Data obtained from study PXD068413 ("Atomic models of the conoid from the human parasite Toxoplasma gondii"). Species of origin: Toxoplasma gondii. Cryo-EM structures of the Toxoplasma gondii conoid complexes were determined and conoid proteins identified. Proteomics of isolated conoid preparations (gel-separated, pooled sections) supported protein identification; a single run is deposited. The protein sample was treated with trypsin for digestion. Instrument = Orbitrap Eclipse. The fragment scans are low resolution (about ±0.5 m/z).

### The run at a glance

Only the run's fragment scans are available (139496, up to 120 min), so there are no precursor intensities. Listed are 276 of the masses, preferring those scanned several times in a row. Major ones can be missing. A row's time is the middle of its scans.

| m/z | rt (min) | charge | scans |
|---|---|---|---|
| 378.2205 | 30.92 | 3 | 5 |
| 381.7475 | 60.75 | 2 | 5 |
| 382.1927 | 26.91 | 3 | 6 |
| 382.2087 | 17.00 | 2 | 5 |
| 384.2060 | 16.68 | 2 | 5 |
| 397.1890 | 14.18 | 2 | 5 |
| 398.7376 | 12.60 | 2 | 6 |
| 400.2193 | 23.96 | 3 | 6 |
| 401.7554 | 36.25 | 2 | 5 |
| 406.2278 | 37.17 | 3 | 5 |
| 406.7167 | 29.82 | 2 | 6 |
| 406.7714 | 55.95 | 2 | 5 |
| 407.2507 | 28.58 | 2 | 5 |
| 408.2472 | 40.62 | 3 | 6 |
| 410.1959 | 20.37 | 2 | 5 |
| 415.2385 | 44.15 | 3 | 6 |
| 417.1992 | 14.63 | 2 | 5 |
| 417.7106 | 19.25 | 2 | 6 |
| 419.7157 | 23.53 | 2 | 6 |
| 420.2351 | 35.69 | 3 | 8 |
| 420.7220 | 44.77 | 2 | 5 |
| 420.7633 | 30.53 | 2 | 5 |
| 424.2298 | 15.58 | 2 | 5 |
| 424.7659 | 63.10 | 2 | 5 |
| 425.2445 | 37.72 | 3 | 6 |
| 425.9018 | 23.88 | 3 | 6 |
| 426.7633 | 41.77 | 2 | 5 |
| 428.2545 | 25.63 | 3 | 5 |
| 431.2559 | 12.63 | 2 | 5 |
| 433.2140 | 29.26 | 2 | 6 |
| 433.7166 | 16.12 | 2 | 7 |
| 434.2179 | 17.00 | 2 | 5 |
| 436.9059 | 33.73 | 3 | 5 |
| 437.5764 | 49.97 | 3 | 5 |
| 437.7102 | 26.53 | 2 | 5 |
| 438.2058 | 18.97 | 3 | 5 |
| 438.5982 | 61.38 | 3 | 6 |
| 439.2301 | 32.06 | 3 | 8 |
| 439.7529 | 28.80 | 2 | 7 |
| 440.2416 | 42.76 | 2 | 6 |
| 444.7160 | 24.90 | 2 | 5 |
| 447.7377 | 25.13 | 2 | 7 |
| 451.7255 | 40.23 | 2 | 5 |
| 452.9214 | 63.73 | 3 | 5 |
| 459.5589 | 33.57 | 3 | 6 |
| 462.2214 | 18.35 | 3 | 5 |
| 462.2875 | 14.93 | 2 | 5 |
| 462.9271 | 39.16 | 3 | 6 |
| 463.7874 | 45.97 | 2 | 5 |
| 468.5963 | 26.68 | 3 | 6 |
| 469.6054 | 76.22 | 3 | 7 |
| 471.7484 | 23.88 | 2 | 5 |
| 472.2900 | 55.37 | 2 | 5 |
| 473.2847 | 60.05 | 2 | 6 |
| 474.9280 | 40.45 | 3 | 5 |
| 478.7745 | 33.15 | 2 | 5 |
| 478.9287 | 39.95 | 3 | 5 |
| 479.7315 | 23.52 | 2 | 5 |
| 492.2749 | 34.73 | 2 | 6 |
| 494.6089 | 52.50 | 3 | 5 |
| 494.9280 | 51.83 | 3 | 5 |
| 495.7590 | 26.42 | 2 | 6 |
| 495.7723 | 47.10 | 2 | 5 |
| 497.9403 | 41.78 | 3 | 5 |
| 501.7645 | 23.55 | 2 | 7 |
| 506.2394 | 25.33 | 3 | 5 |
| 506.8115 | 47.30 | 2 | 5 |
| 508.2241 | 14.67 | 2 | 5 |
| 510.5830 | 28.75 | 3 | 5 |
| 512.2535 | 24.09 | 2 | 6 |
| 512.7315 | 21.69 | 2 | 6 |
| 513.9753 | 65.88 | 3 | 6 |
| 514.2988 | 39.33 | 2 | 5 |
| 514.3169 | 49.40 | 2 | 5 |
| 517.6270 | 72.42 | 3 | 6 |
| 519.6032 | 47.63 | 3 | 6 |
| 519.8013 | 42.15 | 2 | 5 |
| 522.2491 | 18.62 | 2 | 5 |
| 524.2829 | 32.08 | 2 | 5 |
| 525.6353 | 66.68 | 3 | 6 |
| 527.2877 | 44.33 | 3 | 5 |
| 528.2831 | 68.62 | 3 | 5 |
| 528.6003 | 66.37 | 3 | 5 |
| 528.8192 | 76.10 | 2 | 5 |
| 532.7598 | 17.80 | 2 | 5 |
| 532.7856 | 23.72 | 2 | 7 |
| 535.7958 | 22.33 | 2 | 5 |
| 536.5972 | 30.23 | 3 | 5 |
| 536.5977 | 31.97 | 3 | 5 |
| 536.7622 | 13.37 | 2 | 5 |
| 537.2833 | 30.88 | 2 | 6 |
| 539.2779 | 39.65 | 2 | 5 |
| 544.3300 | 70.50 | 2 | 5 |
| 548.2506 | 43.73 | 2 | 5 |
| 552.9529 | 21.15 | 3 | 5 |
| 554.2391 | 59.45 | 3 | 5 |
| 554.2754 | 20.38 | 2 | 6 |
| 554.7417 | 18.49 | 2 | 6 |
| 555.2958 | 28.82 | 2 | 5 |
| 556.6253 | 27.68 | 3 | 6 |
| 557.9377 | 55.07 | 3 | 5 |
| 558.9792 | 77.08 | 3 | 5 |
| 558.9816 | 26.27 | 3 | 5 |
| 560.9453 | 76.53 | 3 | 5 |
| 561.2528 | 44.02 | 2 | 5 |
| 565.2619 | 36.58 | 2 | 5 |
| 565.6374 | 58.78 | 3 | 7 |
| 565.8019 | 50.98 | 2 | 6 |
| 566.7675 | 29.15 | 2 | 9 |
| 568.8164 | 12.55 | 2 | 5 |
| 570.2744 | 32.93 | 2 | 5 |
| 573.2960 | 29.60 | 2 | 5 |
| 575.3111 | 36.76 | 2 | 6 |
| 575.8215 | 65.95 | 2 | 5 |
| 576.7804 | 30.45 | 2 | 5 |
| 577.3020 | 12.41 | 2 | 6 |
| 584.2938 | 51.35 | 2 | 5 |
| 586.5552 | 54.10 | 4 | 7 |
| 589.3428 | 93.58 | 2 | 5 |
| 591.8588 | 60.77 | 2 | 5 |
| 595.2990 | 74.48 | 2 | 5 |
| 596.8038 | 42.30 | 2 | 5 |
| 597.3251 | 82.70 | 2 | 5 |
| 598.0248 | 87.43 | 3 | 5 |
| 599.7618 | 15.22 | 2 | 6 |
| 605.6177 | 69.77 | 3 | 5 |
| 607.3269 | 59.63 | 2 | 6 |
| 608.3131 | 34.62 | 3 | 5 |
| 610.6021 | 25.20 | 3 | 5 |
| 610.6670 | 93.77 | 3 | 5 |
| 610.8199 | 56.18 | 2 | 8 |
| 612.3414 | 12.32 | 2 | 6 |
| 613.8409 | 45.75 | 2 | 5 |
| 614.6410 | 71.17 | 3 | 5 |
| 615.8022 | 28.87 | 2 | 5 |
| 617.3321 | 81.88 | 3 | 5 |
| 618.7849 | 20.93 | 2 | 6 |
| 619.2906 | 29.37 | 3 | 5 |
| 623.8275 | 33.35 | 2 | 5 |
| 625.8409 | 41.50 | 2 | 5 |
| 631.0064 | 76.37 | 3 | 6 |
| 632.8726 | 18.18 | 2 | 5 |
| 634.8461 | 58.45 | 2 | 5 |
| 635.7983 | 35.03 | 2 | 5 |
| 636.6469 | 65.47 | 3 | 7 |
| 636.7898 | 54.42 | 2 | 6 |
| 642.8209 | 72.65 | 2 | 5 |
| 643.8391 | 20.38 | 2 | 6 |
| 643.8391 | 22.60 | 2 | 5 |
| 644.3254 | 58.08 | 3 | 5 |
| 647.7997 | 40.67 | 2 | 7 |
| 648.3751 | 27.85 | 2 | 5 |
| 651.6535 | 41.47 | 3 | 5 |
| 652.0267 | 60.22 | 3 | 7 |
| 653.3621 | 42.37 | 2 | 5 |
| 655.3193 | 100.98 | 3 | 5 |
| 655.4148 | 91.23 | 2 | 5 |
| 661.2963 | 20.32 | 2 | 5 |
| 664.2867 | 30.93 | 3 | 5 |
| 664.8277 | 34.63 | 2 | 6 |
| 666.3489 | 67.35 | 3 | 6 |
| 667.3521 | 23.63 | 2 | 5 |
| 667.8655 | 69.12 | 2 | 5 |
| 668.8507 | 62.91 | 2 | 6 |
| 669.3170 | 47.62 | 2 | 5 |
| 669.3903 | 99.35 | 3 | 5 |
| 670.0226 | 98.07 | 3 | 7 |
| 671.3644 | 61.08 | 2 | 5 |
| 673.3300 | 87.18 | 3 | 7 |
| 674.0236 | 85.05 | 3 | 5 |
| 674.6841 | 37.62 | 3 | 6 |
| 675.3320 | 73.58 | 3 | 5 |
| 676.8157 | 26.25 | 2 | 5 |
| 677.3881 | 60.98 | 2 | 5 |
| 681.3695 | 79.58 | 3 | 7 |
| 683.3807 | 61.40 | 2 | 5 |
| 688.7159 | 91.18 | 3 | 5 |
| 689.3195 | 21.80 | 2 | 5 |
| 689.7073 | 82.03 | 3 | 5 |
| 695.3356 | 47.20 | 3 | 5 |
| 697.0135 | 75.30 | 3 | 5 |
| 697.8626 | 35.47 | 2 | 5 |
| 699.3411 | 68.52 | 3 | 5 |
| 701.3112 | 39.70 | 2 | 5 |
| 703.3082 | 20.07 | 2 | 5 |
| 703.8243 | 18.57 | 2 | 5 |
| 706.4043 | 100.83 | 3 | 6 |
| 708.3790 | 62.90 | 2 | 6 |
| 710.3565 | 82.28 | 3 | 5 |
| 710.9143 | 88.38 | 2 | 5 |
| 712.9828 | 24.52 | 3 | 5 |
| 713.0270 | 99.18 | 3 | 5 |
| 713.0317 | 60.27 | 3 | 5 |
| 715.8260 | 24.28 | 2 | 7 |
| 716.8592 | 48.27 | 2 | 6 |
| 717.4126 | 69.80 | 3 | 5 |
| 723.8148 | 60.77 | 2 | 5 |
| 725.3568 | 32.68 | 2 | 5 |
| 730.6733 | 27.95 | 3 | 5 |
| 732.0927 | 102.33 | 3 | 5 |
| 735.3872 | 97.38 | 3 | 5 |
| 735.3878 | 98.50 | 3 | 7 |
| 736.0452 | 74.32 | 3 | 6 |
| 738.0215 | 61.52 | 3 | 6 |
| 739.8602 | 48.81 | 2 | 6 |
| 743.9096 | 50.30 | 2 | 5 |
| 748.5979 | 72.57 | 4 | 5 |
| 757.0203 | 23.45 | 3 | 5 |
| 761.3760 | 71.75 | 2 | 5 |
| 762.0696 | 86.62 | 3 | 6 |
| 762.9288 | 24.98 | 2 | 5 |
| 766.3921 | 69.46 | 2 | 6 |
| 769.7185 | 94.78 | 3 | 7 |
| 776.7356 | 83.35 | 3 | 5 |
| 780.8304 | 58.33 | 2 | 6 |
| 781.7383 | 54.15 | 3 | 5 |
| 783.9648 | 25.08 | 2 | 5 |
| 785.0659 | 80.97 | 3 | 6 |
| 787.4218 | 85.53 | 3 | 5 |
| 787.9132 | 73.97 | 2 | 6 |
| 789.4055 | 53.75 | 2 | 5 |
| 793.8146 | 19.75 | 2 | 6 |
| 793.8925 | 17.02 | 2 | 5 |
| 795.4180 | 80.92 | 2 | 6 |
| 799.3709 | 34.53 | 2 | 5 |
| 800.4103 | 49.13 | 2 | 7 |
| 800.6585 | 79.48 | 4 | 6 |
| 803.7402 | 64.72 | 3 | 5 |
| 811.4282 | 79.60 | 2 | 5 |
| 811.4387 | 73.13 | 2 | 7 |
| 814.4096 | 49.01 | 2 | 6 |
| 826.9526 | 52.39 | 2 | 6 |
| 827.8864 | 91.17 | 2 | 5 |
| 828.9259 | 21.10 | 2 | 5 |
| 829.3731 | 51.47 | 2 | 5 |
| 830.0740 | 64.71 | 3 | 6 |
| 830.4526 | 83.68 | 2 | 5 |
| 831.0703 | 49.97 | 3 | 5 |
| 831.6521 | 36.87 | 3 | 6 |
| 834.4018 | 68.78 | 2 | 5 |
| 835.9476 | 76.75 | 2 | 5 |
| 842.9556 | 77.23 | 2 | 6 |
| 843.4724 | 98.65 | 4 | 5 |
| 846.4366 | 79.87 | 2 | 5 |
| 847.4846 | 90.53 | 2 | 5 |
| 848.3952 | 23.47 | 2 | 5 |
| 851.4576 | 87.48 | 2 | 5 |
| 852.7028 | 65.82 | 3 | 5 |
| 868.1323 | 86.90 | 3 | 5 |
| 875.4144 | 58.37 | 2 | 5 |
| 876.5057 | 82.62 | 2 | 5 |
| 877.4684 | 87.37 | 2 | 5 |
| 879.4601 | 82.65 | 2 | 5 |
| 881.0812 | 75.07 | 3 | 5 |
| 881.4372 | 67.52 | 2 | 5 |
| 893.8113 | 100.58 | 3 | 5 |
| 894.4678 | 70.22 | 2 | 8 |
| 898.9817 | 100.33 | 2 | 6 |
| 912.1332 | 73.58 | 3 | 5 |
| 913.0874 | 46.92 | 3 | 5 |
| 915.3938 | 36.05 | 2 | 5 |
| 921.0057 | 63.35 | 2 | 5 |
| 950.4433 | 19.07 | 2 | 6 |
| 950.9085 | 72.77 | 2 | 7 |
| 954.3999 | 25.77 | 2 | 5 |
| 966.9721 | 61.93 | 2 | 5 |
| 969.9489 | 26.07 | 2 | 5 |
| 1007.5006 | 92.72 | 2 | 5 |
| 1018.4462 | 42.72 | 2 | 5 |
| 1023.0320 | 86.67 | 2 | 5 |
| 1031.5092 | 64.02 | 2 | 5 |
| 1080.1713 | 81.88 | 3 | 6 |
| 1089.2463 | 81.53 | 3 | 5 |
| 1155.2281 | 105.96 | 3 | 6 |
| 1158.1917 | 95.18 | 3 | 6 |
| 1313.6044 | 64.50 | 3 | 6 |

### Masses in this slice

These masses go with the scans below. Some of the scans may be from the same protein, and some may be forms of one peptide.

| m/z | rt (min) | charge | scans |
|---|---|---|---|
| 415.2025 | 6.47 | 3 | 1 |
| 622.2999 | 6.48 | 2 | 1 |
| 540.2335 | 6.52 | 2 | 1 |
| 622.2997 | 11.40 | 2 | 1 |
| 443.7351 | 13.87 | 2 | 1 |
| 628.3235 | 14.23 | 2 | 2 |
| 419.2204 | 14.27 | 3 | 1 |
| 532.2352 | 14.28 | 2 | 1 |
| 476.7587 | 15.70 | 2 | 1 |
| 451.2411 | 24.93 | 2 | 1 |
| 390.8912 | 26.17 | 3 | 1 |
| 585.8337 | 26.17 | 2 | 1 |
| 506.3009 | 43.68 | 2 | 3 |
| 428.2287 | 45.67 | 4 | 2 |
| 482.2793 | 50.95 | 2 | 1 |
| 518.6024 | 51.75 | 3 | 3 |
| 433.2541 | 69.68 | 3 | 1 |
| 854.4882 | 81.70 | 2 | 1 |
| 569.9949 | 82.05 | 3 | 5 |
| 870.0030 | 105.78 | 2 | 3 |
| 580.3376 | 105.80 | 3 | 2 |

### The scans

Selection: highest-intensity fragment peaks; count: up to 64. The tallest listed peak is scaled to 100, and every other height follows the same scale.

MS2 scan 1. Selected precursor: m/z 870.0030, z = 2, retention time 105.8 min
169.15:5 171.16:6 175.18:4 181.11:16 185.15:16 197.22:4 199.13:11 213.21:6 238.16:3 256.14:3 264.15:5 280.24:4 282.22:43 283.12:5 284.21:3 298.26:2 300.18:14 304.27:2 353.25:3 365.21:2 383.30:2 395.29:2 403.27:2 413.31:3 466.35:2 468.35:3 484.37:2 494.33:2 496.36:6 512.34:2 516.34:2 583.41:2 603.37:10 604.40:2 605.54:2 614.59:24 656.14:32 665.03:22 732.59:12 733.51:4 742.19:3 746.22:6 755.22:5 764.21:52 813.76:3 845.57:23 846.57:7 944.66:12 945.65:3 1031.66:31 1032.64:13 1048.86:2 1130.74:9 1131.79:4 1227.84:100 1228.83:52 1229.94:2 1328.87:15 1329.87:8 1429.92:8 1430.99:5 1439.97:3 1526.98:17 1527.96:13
Suggested sequence: LVPTTPVSVLESLVER, 0.99
Peak identities:
y1	175.18
a2	185.15
b2	213.21
a3	282.22
y2	304.27
a4	383.30
y3	403.27
a5	484.37
b5-18	494.33
b5	512.34
y4	516.34
y5	603.37
y5 13C	604.40
y11^2+	614.59
y12-18^2+	656.14
y12^2+	665.03
y6	732.59
y6 13C	733.51
y14^2+	764.21
y15^2+	813.76
y7	845.57
y7 13C	846.57
y8	944.66
y8 13C	945.65
y9	1031.66
y9 13C	1032.64
y10	1130.74
y10 13C	1131.79
y11	1227.84
y11 13C	1228.83
y12	1328.87
y12 13C	1329.87
y13	1429.92
y13 13C	1430.99
y14	1526.98
y14 13C	1527.96

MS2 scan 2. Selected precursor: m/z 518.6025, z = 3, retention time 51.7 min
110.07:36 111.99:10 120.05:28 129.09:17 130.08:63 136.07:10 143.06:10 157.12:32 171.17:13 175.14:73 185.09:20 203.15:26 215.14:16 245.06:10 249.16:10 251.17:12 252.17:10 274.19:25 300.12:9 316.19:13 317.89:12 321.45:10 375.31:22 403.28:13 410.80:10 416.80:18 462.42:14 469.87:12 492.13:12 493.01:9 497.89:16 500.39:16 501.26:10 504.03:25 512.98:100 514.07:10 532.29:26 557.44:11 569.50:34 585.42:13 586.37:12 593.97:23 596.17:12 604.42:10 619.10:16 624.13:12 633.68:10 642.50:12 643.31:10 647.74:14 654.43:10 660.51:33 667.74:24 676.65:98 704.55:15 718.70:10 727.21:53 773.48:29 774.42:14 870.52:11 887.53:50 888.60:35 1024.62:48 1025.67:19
Suggested sequence: TTDVIHNLQEEVR, 0.99
Peak identities:
H immonium	110.07
y1-18	157.12
y1	175.14
b2	203.15
y2	274.19
b3-18	300.12
y3	403.28
y4	532.29
y9^2+	569.50
y10^2+	619.10
y5	660.51
y11^2+	676.65
y12^2+	727.21
y6	773.48
y6 13C	774.42
y7-17	870.52
y7	887.53
y7 13C	888.60
y8	1024.62
y8 13C	1025.67

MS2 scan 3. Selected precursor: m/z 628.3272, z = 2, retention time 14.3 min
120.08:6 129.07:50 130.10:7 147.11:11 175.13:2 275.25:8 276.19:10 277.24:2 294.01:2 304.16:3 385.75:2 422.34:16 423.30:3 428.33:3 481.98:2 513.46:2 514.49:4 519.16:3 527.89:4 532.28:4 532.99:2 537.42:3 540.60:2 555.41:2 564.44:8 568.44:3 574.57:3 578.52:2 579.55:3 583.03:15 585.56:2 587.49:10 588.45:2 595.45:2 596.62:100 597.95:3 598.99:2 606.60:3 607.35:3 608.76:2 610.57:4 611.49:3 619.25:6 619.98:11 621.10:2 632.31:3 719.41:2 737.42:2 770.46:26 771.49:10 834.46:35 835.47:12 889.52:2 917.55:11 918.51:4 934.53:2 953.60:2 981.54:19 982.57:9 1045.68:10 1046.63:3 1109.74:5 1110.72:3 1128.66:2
Suggested sequence: M[Oxidation]RQSLSDFKK, 0.99
Peak identities:
y1-18	129.07
y1	147.11
y2	275.25
a2	276.19
b2	304.16
y3	422.34
y3 13C	423.30
y4	537.42
y5-17	607.35
b5	632.31
b6	719.41
b7	834.46
b7 13C	835.47
y8-18	934.53
a8	953.60
b8	981.54
b8 13C	982.57
b9	1109.74
b9 13C	1110.72

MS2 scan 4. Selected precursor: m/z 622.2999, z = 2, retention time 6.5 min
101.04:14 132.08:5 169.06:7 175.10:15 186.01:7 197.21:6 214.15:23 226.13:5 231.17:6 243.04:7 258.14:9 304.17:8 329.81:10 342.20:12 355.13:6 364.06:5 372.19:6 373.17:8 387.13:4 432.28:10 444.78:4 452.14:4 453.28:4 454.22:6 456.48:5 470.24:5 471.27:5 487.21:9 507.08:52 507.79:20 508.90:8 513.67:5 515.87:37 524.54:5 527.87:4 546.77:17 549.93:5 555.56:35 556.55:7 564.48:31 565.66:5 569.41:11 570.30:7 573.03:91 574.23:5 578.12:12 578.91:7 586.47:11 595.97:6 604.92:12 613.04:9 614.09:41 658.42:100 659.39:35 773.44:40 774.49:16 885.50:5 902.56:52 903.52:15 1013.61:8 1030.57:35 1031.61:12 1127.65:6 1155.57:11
Suggested sequence: VNQEDPEKER, 0.99
Peak identities:
y1	175.10
b2-17	197.21
b2	214.15
y2	304.17
y5^2+	329.81
b3	342.20
y3	432.28
b4-18	453.28
b4-17	454.22
y8^2+	515.87
y9^2+	573.03
y5	658.42
y5 13C	659.39
y6	773.44
y6 13C	774.49
y7-17	885.50
y7	902.56
y7 13C	903.52
y8	1030.57
y8 13C	1031.61

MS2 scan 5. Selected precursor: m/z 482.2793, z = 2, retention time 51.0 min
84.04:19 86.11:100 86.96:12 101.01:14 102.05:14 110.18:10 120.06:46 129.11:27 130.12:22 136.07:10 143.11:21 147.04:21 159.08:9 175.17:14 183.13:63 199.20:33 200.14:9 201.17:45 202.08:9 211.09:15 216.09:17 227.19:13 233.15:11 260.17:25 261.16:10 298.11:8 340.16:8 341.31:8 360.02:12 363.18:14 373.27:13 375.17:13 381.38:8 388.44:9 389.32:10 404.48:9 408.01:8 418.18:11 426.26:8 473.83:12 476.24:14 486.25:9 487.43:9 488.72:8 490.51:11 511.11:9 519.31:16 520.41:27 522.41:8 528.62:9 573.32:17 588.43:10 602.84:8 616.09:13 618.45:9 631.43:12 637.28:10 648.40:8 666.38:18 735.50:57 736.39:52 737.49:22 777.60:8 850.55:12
Suggested sequence: EVSQFLLK, 0.99
Peak identities:
L/I immonium	86.11
F immonium	120.06
y1-18	129.11
y1	147.04
a2	201.17
b2-18	211.09
y2	260.17
b3-18	298.11
y3	373.27
b4-18	426.26
y4	520.41
b5-18	573.32
y5-17	631.43
y5	648.40
y6	735.50

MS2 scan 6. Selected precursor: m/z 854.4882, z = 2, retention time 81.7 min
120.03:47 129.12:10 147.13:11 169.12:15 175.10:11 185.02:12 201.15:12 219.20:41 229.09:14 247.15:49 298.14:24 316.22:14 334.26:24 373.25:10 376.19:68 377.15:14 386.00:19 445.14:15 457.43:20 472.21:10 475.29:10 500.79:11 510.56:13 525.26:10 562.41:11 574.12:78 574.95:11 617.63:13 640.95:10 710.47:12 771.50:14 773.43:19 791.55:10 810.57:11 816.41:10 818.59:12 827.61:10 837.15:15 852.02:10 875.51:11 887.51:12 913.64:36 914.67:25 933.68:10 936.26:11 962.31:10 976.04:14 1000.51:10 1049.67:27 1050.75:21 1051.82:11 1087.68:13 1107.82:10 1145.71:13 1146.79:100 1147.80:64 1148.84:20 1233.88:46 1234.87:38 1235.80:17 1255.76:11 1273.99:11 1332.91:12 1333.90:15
Suggested sequence: FVEVSPPLESLHLLK, 0.99
Peak identities:
y1-18	129.12
y1	147.13
a2	219.20
b2-18	229.09
b2	247.15
y3	373.25
b3	376.19
b3 13C	377.15
b4	475.29
y9^2+	525.26
b5	562.41
y10^2+	574.12
y11^2+	617.63
y6	710.47
y9	1049.67
y9 13C	1050.75
y10	1146.79
y10 13C	1147.80
y11	1233.88
y11 13C	1234.87
y12	1332.91

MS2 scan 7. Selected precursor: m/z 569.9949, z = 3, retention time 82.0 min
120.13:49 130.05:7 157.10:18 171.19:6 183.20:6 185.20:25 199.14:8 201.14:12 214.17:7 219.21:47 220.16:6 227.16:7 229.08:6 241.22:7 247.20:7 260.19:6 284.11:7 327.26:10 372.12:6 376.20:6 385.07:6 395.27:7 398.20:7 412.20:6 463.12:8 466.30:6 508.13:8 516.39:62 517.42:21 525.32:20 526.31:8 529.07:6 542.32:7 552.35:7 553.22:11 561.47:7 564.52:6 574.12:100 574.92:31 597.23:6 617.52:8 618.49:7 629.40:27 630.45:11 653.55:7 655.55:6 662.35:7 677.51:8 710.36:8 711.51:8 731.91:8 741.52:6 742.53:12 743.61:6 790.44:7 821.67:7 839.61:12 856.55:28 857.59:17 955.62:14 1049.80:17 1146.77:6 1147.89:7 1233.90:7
The same neutral mass as scan 6, at another charge and at about the same time. Shared peaks include that scan's b3, y6, y9, y9^2+, y10, y10^2+, y11 and y11^2+.
Suggested sequence: FVEVSPPLESLHLLK, 0.99
Peak identities:
F immonium	120.13
a2	219.21
b2	247.20
y2	260.19
b3	376.20
y9-18^2+	516.39
y9^2+	525.32
y10^2+	574.12
y11^2+	617.52
y6	710.36
y13^2+	731.91
y7	839.61
y9	1049.80
y10	1146.77
y11	1233.90

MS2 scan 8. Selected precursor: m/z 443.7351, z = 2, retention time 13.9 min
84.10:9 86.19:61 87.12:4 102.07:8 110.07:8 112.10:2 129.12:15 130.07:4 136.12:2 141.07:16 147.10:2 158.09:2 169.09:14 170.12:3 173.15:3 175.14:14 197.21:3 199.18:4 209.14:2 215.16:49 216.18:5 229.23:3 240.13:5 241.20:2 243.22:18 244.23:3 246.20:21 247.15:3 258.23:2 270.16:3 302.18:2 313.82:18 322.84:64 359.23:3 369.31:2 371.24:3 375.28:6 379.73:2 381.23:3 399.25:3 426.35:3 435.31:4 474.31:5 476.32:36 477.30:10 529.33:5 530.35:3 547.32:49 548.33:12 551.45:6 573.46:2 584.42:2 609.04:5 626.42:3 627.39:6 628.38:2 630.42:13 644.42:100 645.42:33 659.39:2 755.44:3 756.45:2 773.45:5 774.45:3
Suggested sequence: LEPATEAR, 0.99
Peak identities:
y1	175.14
a2	215.16
y2-17	229.23
b2	243.22
y2	246.20
y6-18^2+	313.82
y6^2+	322.84
y3	375.28
y4	476.32
y4 13C	477.30
y5-18	529.33
y5	547.32
y5 13C	548.33
y6-18	626.42
y6-17	627.39
y6-17 13C	628.38
y6	644.42
y6 13C	645.42
y7-18	755.44
y7	773.45
y7 13C	774.45

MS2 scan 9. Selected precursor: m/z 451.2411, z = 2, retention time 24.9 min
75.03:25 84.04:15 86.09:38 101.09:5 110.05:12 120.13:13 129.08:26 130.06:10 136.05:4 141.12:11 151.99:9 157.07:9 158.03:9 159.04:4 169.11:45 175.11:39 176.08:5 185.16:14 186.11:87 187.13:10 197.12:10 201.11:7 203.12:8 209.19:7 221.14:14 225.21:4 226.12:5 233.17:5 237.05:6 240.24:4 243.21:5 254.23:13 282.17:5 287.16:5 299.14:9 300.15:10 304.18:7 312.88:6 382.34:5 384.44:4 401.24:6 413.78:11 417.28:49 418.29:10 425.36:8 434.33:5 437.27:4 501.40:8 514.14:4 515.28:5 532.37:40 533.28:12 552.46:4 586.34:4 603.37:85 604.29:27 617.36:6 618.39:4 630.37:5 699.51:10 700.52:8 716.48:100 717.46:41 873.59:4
Suggested sequence: GQLADLER, 0.98
Peak identities:
L/I immonium	86.09
y1-18	157.07
a2 or y1-17	158.03
b2-17	169.11
y1	175.11
b2	186.11
b3-17	282.17
y2-17	287.16
b3	299.14
y2	304.18
y7-18^2+	413.78
y3	417.28
y3 13C	418.29
y4-17	515.28
y4	532.37
y4 13C	533.28
y5-17	586.34
y5	603.37
y5 13C	604.29
y6	716.48
y6 13C	717.46

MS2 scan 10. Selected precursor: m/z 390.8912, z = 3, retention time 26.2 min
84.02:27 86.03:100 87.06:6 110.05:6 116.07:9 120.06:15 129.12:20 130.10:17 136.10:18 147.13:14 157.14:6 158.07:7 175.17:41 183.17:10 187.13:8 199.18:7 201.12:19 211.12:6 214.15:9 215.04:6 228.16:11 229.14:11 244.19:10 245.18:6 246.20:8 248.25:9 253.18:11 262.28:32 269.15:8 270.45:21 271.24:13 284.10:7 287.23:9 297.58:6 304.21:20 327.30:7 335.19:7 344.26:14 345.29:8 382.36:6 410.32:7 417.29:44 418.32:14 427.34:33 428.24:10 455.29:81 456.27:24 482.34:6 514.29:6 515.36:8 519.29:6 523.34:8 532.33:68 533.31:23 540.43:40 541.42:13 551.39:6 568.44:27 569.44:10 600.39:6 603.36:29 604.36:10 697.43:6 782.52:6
Compared with scan 9, this peptide measures about 269.18 Da heavier. Recurring here: scan 9's y1, y2, y3, y4 and y5. Moved by the same mass: scan 9's b2 to 455.29 (b4 here), b3 to 568.44 (b5 here).
Suggested sequence: LRGQLADLER, 0.99
Peak identities:
L/I immonium	86.03
y1-18	157.14
y1	175.17
b4^2+	228.16
b2-17	253.18
y2	304.21
b3	327.30
y3	417.29
y3 13C	418.32
a4	427.34
b4	455.29
b4 13C	456.27
y4-18	514.29
y4-17	515.36
y4	532.33
y4 13C	533.31
b5-17	551.39
b5	568.44
b5 13C	569.44
y5	603.36
y5 13C	604.36

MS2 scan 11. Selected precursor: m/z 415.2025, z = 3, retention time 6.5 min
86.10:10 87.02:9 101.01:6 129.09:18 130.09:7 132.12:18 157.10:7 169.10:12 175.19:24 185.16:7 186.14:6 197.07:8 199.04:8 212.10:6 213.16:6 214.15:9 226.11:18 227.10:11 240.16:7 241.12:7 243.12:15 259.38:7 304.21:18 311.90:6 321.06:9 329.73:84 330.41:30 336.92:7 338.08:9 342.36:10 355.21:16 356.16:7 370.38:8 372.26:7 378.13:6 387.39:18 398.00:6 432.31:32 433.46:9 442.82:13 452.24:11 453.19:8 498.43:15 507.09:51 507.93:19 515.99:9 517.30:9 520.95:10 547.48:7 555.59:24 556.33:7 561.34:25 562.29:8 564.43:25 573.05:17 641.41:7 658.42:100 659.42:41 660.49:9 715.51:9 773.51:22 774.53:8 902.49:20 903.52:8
The same neutral mass as scan 4, in a different charge state and at about the same time. Shared peaks include that scan's y2, y3, y5, y5^2+, y6, y7, y8^2+ and y9^2+.
Suggested sequence: VNQEDPEKER, 0.99
Peak identities:
y1-18	157.10
y1	175.19
b2	214.15
y2	304.21
y5^2+	329.73
b6^2+ or b3	342.36
y6^2+	387.39
y3	432.31
y3 13C	433.46
y7-18^2+	442.82
y8^2+	515.99
y4	561.34
y4 13C	562.29
y9^2+	573.05
y5-17	641.41
y5	658.42
y5 13C	659.42
y6	773.51
y6 13C	774.53
y7	902.49
y7 13C	903.52

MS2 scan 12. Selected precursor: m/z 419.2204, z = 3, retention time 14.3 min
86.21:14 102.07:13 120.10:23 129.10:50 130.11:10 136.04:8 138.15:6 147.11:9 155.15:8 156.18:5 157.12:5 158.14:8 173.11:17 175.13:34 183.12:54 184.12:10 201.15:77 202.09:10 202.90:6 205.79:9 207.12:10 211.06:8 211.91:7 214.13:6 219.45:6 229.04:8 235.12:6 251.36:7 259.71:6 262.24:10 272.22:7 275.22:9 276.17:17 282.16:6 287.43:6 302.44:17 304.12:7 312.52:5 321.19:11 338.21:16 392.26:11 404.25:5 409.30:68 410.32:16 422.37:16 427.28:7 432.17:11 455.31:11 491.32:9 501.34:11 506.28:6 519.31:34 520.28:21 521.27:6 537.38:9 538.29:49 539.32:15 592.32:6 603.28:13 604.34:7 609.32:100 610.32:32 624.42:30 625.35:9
Same neutral mass as scan 3, in a different charge state and at about the same time. The peaks in common include scan 3's b2, y1, y2, y3 and y4.
Suggested sequence: M[Oxidation]RQSLSDFKK, 0.99
Peak identities:
L/I immonium	86.21
F immonium	120.10
y1-18	129.10
y1	147.11
y2	275.22
a2	276.17
b2	304.12
y3	422.37
b3	432.17
b8^2+ or a4	491.32
b4-18	501.34
b4	519.31
y4	537.38
y5	624.42
y5 13C	625.35

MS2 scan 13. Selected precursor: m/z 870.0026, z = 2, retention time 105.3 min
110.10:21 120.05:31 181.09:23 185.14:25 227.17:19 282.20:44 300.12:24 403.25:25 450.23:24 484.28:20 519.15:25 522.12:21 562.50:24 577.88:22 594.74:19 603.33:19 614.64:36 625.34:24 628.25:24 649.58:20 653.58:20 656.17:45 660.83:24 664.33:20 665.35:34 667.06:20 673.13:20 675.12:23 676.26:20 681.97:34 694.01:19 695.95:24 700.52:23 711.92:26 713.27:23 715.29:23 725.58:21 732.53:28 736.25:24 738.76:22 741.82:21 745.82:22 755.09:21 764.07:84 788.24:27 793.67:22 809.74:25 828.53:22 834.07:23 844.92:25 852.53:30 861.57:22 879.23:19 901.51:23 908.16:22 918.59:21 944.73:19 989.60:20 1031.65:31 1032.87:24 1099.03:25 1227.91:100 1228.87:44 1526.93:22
The same precursor as scan 1 and at about the same time. Recurring here: scan 1's y6, y8, y9, y11, y11^2+, y12^2+, y14 and y14^2+.
Suggested sequence: LVPTTPVSVLESLVER, 0.99
Peak identities:
a2	185.14
a3	282.20
y3	403.25
a5	484.28
y5	603.33
y11^2+	614.64
y12-18^2+	656.17
y12^2+	665.35
y6	732.53
y14^2+	764.07
y7-17	828.53
y8	944.73
b10-18	989.60
y9	1031.65
y11	1227.91
y11 13C	1228.87
y14	1526.93

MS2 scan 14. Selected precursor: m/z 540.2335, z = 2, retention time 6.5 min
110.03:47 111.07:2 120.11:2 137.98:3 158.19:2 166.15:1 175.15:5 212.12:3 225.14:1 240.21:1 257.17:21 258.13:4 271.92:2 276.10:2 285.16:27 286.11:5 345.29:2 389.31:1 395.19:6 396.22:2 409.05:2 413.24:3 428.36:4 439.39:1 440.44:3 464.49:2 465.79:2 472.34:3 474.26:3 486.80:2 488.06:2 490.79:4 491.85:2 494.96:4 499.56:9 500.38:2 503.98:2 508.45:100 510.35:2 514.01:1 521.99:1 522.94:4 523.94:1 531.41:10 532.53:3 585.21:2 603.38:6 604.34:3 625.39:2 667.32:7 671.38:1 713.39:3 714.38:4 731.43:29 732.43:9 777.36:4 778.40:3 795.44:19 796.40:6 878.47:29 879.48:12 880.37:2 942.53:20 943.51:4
Suggested sequence: HFQEESM[Oxidation]R, 0.99
Peak identities:
F immonium	120.11
y1	175.15
a2	257.17
b2	285.16
b3-18	395.19
b3	413.24
parent-18^2+	531.41
y5	667.32
y6-18	777.36
y6	795.44
y6 13C	796.40
y7	942.53
y7 13C	943.51

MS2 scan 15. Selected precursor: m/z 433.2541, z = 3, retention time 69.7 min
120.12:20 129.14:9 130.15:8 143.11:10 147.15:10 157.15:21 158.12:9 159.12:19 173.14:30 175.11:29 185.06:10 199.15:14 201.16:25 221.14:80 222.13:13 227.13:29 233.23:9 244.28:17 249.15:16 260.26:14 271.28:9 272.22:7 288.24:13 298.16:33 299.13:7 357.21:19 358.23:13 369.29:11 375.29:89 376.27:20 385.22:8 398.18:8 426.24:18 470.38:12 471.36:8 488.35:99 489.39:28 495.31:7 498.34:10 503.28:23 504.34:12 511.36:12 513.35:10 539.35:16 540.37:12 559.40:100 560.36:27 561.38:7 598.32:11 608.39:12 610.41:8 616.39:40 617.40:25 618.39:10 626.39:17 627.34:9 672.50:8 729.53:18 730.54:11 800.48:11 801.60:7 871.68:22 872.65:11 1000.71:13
Suggested sequence: LSPEAAGLALSIR, 0.99
Peak identities:
y1-18	157.15
a2	173.14
y1	175.11
b2	201.16
y2	288.24
b3	298.16
y3	375.29
y3 13C	376.27
y4	488.35
y4 13C	489.39
b5	498.34
y5	559.40
y5 13C	560.36
b7	626.39
b7 13C	627.34
y6	672.50
y7	729.53
y7 13C	730.54
y8	800.48
y8 13C	801.60
y9	871.68
y9 13C	872.65
y10	1000.71

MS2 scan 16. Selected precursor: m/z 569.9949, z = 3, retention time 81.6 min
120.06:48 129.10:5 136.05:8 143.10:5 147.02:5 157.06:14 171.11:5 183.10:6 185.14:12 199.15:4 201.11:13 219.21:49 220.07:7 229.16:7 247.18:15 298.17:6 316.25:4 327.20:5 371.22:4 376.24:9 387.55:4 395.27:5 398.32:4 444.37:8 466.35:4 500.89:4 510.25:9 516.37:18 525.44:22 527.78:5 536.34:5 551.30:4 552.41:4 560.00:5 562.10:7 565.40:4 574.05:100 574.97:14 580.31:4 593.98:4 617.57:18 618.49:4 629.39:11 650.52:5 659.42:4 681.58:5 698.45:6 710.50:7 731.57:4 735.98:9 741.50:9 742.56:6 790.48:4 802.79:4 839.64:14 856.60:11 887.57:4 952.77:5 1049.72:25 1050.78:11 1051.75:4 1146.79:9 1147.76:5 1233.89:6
The same precursor as scan 7 and at about the same time. The peaks in common include that scan's y7, y9, y9^2+, y10, y10^2+, y11, y11^2+ and y13^2+.
Suggested sequence: FVEVSPPLESLHLLK, 0.99
Peak identities:
F immonium	120.06
y1	147.02
a2	219.21
b2-18	229.16
b2	247.18
b3	376.24
y4	510.25
y9-18^2+	516.37
y9^2+	525.44
y10^2+	574.05
y11^2+	617.57
b6	659.42
y6	710.50
y13^2+	731.57
y7	839.64
y8	952.77
y9	1049.72
y9 13C	1050.78
y10	1146.79
y10 13C	1147.76
y11	1233.89

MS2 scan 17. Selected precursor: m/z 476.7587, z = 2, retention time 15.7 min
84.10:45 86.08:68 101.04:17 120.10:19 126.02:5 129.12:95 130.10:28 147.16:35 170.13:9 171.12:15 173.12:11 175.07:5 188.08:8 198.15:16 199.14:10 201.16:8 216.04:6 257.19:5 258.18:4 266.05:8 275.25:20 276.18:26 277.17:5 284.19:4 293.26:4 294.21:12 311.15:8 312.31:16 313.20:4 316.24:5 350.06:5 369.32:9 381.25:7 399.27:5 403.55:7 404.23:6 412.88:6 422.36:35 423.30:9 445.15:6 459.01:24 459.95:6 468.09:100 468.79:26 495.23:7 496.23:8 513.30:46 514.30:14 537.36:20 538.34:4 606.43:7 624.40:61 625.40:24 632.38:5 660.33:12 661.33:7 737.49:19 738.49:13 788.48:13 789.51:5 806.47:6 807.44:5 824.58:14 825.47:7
Against scan 12, this peptide measures about 303.14 Da lighter. Recurring here: scan 12's y1, y2, y3, y4 and y5. Moved by the same mass: scan 12's b4 to 216.04 (b2 here).
Suggested sequence: QSLSDFKK, 0.99
Peak identities:
L/I immonium	86.08
a1	101.04
F immonium	120.10
y1-18	129.12
y1	147.16
a2	188.08
b2-18	198.15
b2	216.04
y2-18	257.19
y2	275.25
b3-18	311.15
y6^2+	369.32
b4-17	399.27
y7^2+	412.88
y3	422.36
y3 13C	423.30
parent-18^2+	468.09
b5-18	513.30
y4	537.36
y4 13C	538.34
y5-18	606.43
y5	624.40
y5 13C	625.40
b6-18	660.33
y6	737.49
b7-18	788.48
y7	824.58
y7 13C	825.47

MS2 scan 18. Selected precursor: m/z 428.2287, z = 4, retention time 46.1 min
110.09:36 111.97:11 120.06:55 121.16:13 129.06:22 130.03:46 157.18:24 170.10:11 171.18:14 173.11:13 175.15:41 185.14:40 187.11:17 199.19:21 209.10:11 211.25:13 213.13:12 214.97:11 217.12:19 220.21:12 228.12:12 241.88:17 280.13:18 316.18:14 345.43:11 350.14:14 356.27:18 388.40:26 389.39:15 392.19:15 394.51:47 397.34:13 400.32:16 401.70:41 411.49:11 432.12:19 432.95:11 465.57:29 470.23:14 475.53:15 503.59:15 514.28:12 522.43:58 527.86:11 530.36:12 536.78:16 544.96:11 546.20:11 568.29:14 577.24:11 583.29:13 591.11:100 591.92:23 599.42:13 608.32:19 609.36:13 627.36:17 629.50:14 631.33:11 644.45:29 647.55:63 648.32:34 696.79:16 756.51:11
Compared with scan 2, the neutral mass is about 156.10 Da heavier. Shared peaks include that scan's y1. Shifted by that mass, divided by the ion's charge: scan 2's y9^2+ to 647.55 (y10^2+ here), y10^2+ to 696.79 (y11^2+ here).
Suggested sequence: TTDVIHNLQEEVRR, 0.99
Peak identities:
H immonium	110.09
y1	175.15
b2-18	185.14
y9^3+	394.51
y8^2+	522.43
b5	530.36
y9^2+	591.11
y10^2+	647.55
y11^2+	696.79

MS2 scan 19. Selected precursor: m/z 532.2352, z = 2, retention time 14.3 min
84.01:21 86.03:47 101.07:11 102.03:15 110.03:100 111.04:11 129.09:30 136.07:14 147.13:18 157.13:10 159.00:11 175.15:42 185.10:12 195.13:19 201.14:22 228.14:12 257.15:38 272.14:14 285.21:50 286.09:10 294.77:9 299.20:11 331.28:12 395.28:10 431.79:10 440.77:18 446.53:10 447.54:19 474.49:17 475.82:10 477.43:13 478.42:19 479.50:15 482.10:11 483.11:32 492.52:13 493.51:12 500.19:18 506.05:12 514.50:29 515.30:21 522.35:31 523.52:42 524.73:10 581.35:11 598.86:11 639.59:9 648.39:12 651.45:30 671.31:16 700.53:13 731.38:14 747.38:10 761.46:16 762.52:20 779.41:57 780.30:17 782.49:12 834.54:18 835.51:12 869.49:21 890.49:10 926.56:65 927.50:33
Relative to scan 14, this peptide measures about 16.00 Da lighter. Shared peaks include scan 14's b2 and y1. Shifted by that mass: scan 14's y5 to 651.45, y6 to 779.41, y7 to 926.56.
Suggested sequence: HFQEESMR, 0.99
Peak identities:
y1	175.15
a2	257.15
b2	285.21
b3-18	395.28
y4	522.35
parent-18^2+	523.52
y5	651.45
b5	671.31
y6	779.41
y6 13C	780.30
y7	926.56
y7 13C	927.50

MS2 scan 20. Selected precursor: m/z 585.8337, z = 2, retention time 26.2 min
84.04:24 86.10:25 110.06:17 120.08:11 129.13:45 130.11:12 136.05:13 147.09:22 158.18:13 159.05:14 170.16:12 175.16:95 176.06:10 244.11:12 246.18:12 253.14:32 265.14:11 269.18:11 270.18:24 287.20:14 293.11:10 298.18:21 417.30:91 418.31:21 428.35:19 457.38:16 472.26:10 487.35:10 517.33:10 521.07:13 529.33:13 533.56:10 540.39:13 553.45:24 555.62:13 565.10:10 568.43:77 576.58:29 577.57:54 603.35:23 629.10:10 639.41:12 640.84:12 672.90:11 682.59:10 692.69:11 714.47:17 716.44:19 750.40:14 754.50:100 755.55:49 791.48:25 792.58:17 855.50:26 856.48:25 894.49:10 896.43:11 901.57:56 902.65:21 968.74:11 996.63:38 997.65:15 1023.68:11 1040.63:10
Same neutral mass as scan 10, at another charge and at about the same time. The peaks in common include scan 10's b5, y1, y3 and y5.
Suggested sequence: LRGQLADLER, 0.99
Peak identities:
y1-17	158.18
y1	175.16
b2-17	253.14
b2	270.18
y2-17	287.20
y3	417.30
y3 13C	418.31
y9^2+	529.33
a5	540.39
b5	568.43
y5	603.35
b6	639.41
y6	716.44
b7	754.50
b7 13C	755.55
y8	901.57
y8 13C	902.65
b9	996.63
b9 13C	997.65
y9-17	1040.63

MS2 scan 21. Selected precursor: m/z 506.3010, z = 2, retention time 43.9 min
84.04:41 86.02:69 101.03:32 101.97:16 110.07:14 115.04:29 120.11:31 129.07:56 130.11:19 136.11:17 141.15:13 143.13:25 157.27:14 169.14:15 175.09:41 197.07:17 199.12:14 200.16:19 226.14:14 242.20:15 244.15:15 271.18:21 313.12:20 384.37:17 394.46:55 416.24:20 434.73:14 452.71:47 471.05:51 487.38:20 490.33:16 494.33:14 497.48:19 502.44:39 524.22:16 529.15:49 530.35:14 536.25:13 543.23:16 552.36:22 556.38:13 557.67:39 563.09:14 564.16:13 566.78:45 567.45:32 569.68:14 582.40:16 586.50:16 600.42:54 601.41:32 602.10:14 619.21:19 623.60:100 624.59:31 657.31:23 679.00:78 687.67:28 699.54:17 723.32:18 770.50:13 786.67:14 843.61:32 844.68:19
Suggested sequence: APGSVALALGR, 0.99
Peak identities:
L/I immonium	86.02
a2	141.15
b2	169.14
y1	175.09
b3	226.14
b4	313.12
y4	416.24
y10^2+	471.05
parent-18^2+	497.48
y5	529.15
y6	600.42
y7	699.54
y8	786.67
y9	843.61
y9 13C	844.68

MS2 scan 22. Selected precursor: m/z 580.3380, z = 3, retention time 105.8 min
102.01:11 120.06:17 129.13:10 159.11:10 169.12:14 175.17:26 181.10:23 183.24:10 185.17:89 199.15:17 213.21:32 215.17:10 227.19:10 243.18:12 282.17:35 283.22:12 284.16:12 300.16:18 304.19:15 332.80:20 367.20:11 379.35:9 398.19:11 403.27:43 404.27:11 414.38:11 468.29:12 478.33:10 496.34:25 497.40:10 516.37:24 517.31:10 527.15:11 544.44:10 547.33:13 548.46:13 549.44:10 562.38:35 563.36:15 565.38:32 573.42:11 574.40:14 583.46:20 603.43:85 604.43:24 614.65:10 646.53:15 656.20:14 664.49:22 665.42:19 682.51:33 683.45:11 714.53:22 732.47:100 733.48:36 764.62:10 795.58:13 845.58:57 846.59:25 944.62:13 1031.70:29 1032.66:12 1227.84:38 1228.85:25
Same neutral mass as scan 1, in a different charge state and at about the same time. Shared peaks include that scan's y4, y5, y6, y7, y8, y9, y11 and y11^2+.
Suggested sequence: LVPTTPVSVLESLVER, 0.99
Peak identities:
y1	175.17
a2	185.17
b2	213.21
a3	282.17
y2	304.19
b8^2+	398.19
y3	403.27
y3 13C	404.27
y4	516.37
y4 13C	517.31
y10^2+	565.38
parent-18^3+	574.40
y5	603.43
y5 13C	604.43
y11^2+	614.65
y6	732.47
y6 13C	733.48
b8	795.58
y7	845.58
y7 13C	846.59
y8	944.62
y9	1031.70
y9 13C	1032.66
y11	1227.84
y11 13C	1228.85

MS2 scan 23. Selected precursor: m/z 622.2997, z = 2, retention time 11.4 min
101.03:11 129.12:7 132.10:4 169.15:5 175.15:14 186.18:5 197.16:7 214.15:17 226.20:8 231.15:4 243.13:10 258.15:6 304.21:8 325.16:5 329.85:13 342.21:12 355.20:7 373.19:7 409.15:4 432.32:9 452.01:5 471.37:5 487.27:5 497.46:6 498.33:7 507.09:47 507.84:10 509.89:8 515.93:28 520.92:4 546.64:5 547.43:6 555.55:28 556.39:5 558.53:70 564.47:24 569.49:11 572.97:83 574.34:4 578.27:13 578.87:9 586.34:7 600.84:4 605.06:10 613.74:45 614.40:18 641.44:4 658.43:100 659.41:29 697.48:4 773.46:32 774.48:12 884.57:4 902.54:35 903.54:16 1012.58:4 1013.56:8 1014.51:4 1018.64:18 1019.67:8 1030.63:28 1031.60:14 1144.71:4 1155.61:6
Same precursor as scan 4, but 5 min later. Recurring here: scan 4's y3, y5, y5^2+, y6, y7, y8, y8^2+ and y9^2+.
Suggested sequence: VNQEDPEKER, 0.99
Peak identities:
y1	175.15
a2	186.18
b2-17	197.16
b2	214.15
y2	304.21
b3-17	325.16
y5^2+	329.85
b3	342.21
y3	432.32
y7^2+	452.01
b4	471.37
y8-18^2+	507.09
y8^2+	515.93
y9^2+	572.97
b5	586.34
parent-18^2+	613.74
y5-17	641.44
y5	658.43
y5 13C	659.41
y6	773.46
y6 13C	774.48
y7-18	884.57
y7	902.54
y7 13C	903.54
y8-18	1012.58
y8-17	1013.56
y8-17 13C	1014.51
y8	1030.63
y8 13C	1031.60
y9	1144.71

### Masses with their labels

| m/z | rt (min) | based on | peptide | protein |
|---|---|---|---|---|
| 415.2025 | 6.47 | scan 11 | VNQEDPEKER | Uncharacterized protein (A0A7J6K6Q1) |
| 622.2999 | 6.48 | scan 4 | VNQEDPEKER | Uncharacterized protein (A0A7J6K6Q1) |
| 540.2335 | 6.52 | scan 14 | HFQEESM[Oxidation]R | Uncharacterized protein (A0A7J6K6Q1) |
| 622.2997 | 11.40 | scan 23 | VNQEDPEKER | Uncharacterized protein (A0A7J6K6Q1) |
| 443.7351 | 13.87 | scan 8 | LEPATEAR | Uncharacterized protein (A0A7J6K6Q1) |
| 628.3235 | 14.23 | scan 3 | M[Oxidation]RQSLSDFKK | Uncharacterized protein (A0A7J6K6Q1) |
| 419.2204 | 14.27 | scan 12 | M[Oxidation]RQSLSDFKK | Uncharacterized protein (A0A7J6K6Q1) |
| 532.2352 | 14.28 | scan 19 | HFQEESMR | Uncharacterized protein (A0A7J6K6Q1) |
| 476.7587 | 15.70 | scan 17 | QSLSDFKK | Uncharacterized protein (A0A7J6K6Q1) |
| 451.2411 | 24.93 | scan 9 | GQLADLER | Uncharacterized protein (A0A7J6K6Q1) |
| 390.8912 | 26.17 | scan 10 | LRGQLADLER | Uncharacterized protein (A0A7J6K6Q1) |
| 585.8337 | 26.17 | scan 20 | LRGQLADLER | Uncharacterized protein (A0A7J6K6Q1) |
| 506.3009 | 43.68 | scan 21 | APGSVALALGR | Uncharacterized protein (A0A7J6K6Q1) |
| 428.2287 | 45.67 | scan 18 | TTDVIHNLQEEVRR | Uncharacterized protein (A0A7J6K6Q1) |
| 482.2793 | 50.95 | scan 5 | EVSQFLLK | Uncharacterized protein (A0A7J6K6Q1) |
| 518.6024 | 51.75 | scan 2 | TTDVIHNLQEEVR | Uncharacterized protein (A0A7J6K6Q1) |
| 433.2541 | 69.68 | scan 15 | LSPEAAGLALSIR | Uncharacterized protein (A0A7J6K6Q1) |
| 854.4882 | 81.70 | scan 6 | FVEVSPPLESLHLLK | Uncharacterized protein (A0A7J6K6Q1) |
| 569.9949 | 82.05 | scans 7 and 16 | FVEVSPPLESLHLLK | Uncharacterized protein (A0A7J6K6Q1) |
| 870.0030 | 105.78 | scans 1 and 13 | LVPTTPVSVLESLVER | Uncharacterized protein (A0A7J6K6Q1) |
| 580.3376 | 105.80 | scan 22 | LVPTTPVSVLESLVER | Uncharacterized protein (A0A7J6K6Q1) |

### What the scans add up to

- Scans 1, 2, 3, 4, 5, 6, 7, 8, 9, 10, 11, 12, 13, 14, 15, 16, 17, 18, 19, 20, 21, 22 and 23: 14 peptides of Uncharacterized protein (TGRH88_028020, A0A7J6K6Q1). These scans cover residues 2025-2038, 2045-2064, 2089-2096, 2122-2131, 2239-2270, 2285-2297, 2313-2323 and 2337-2351 of its 2595 residues.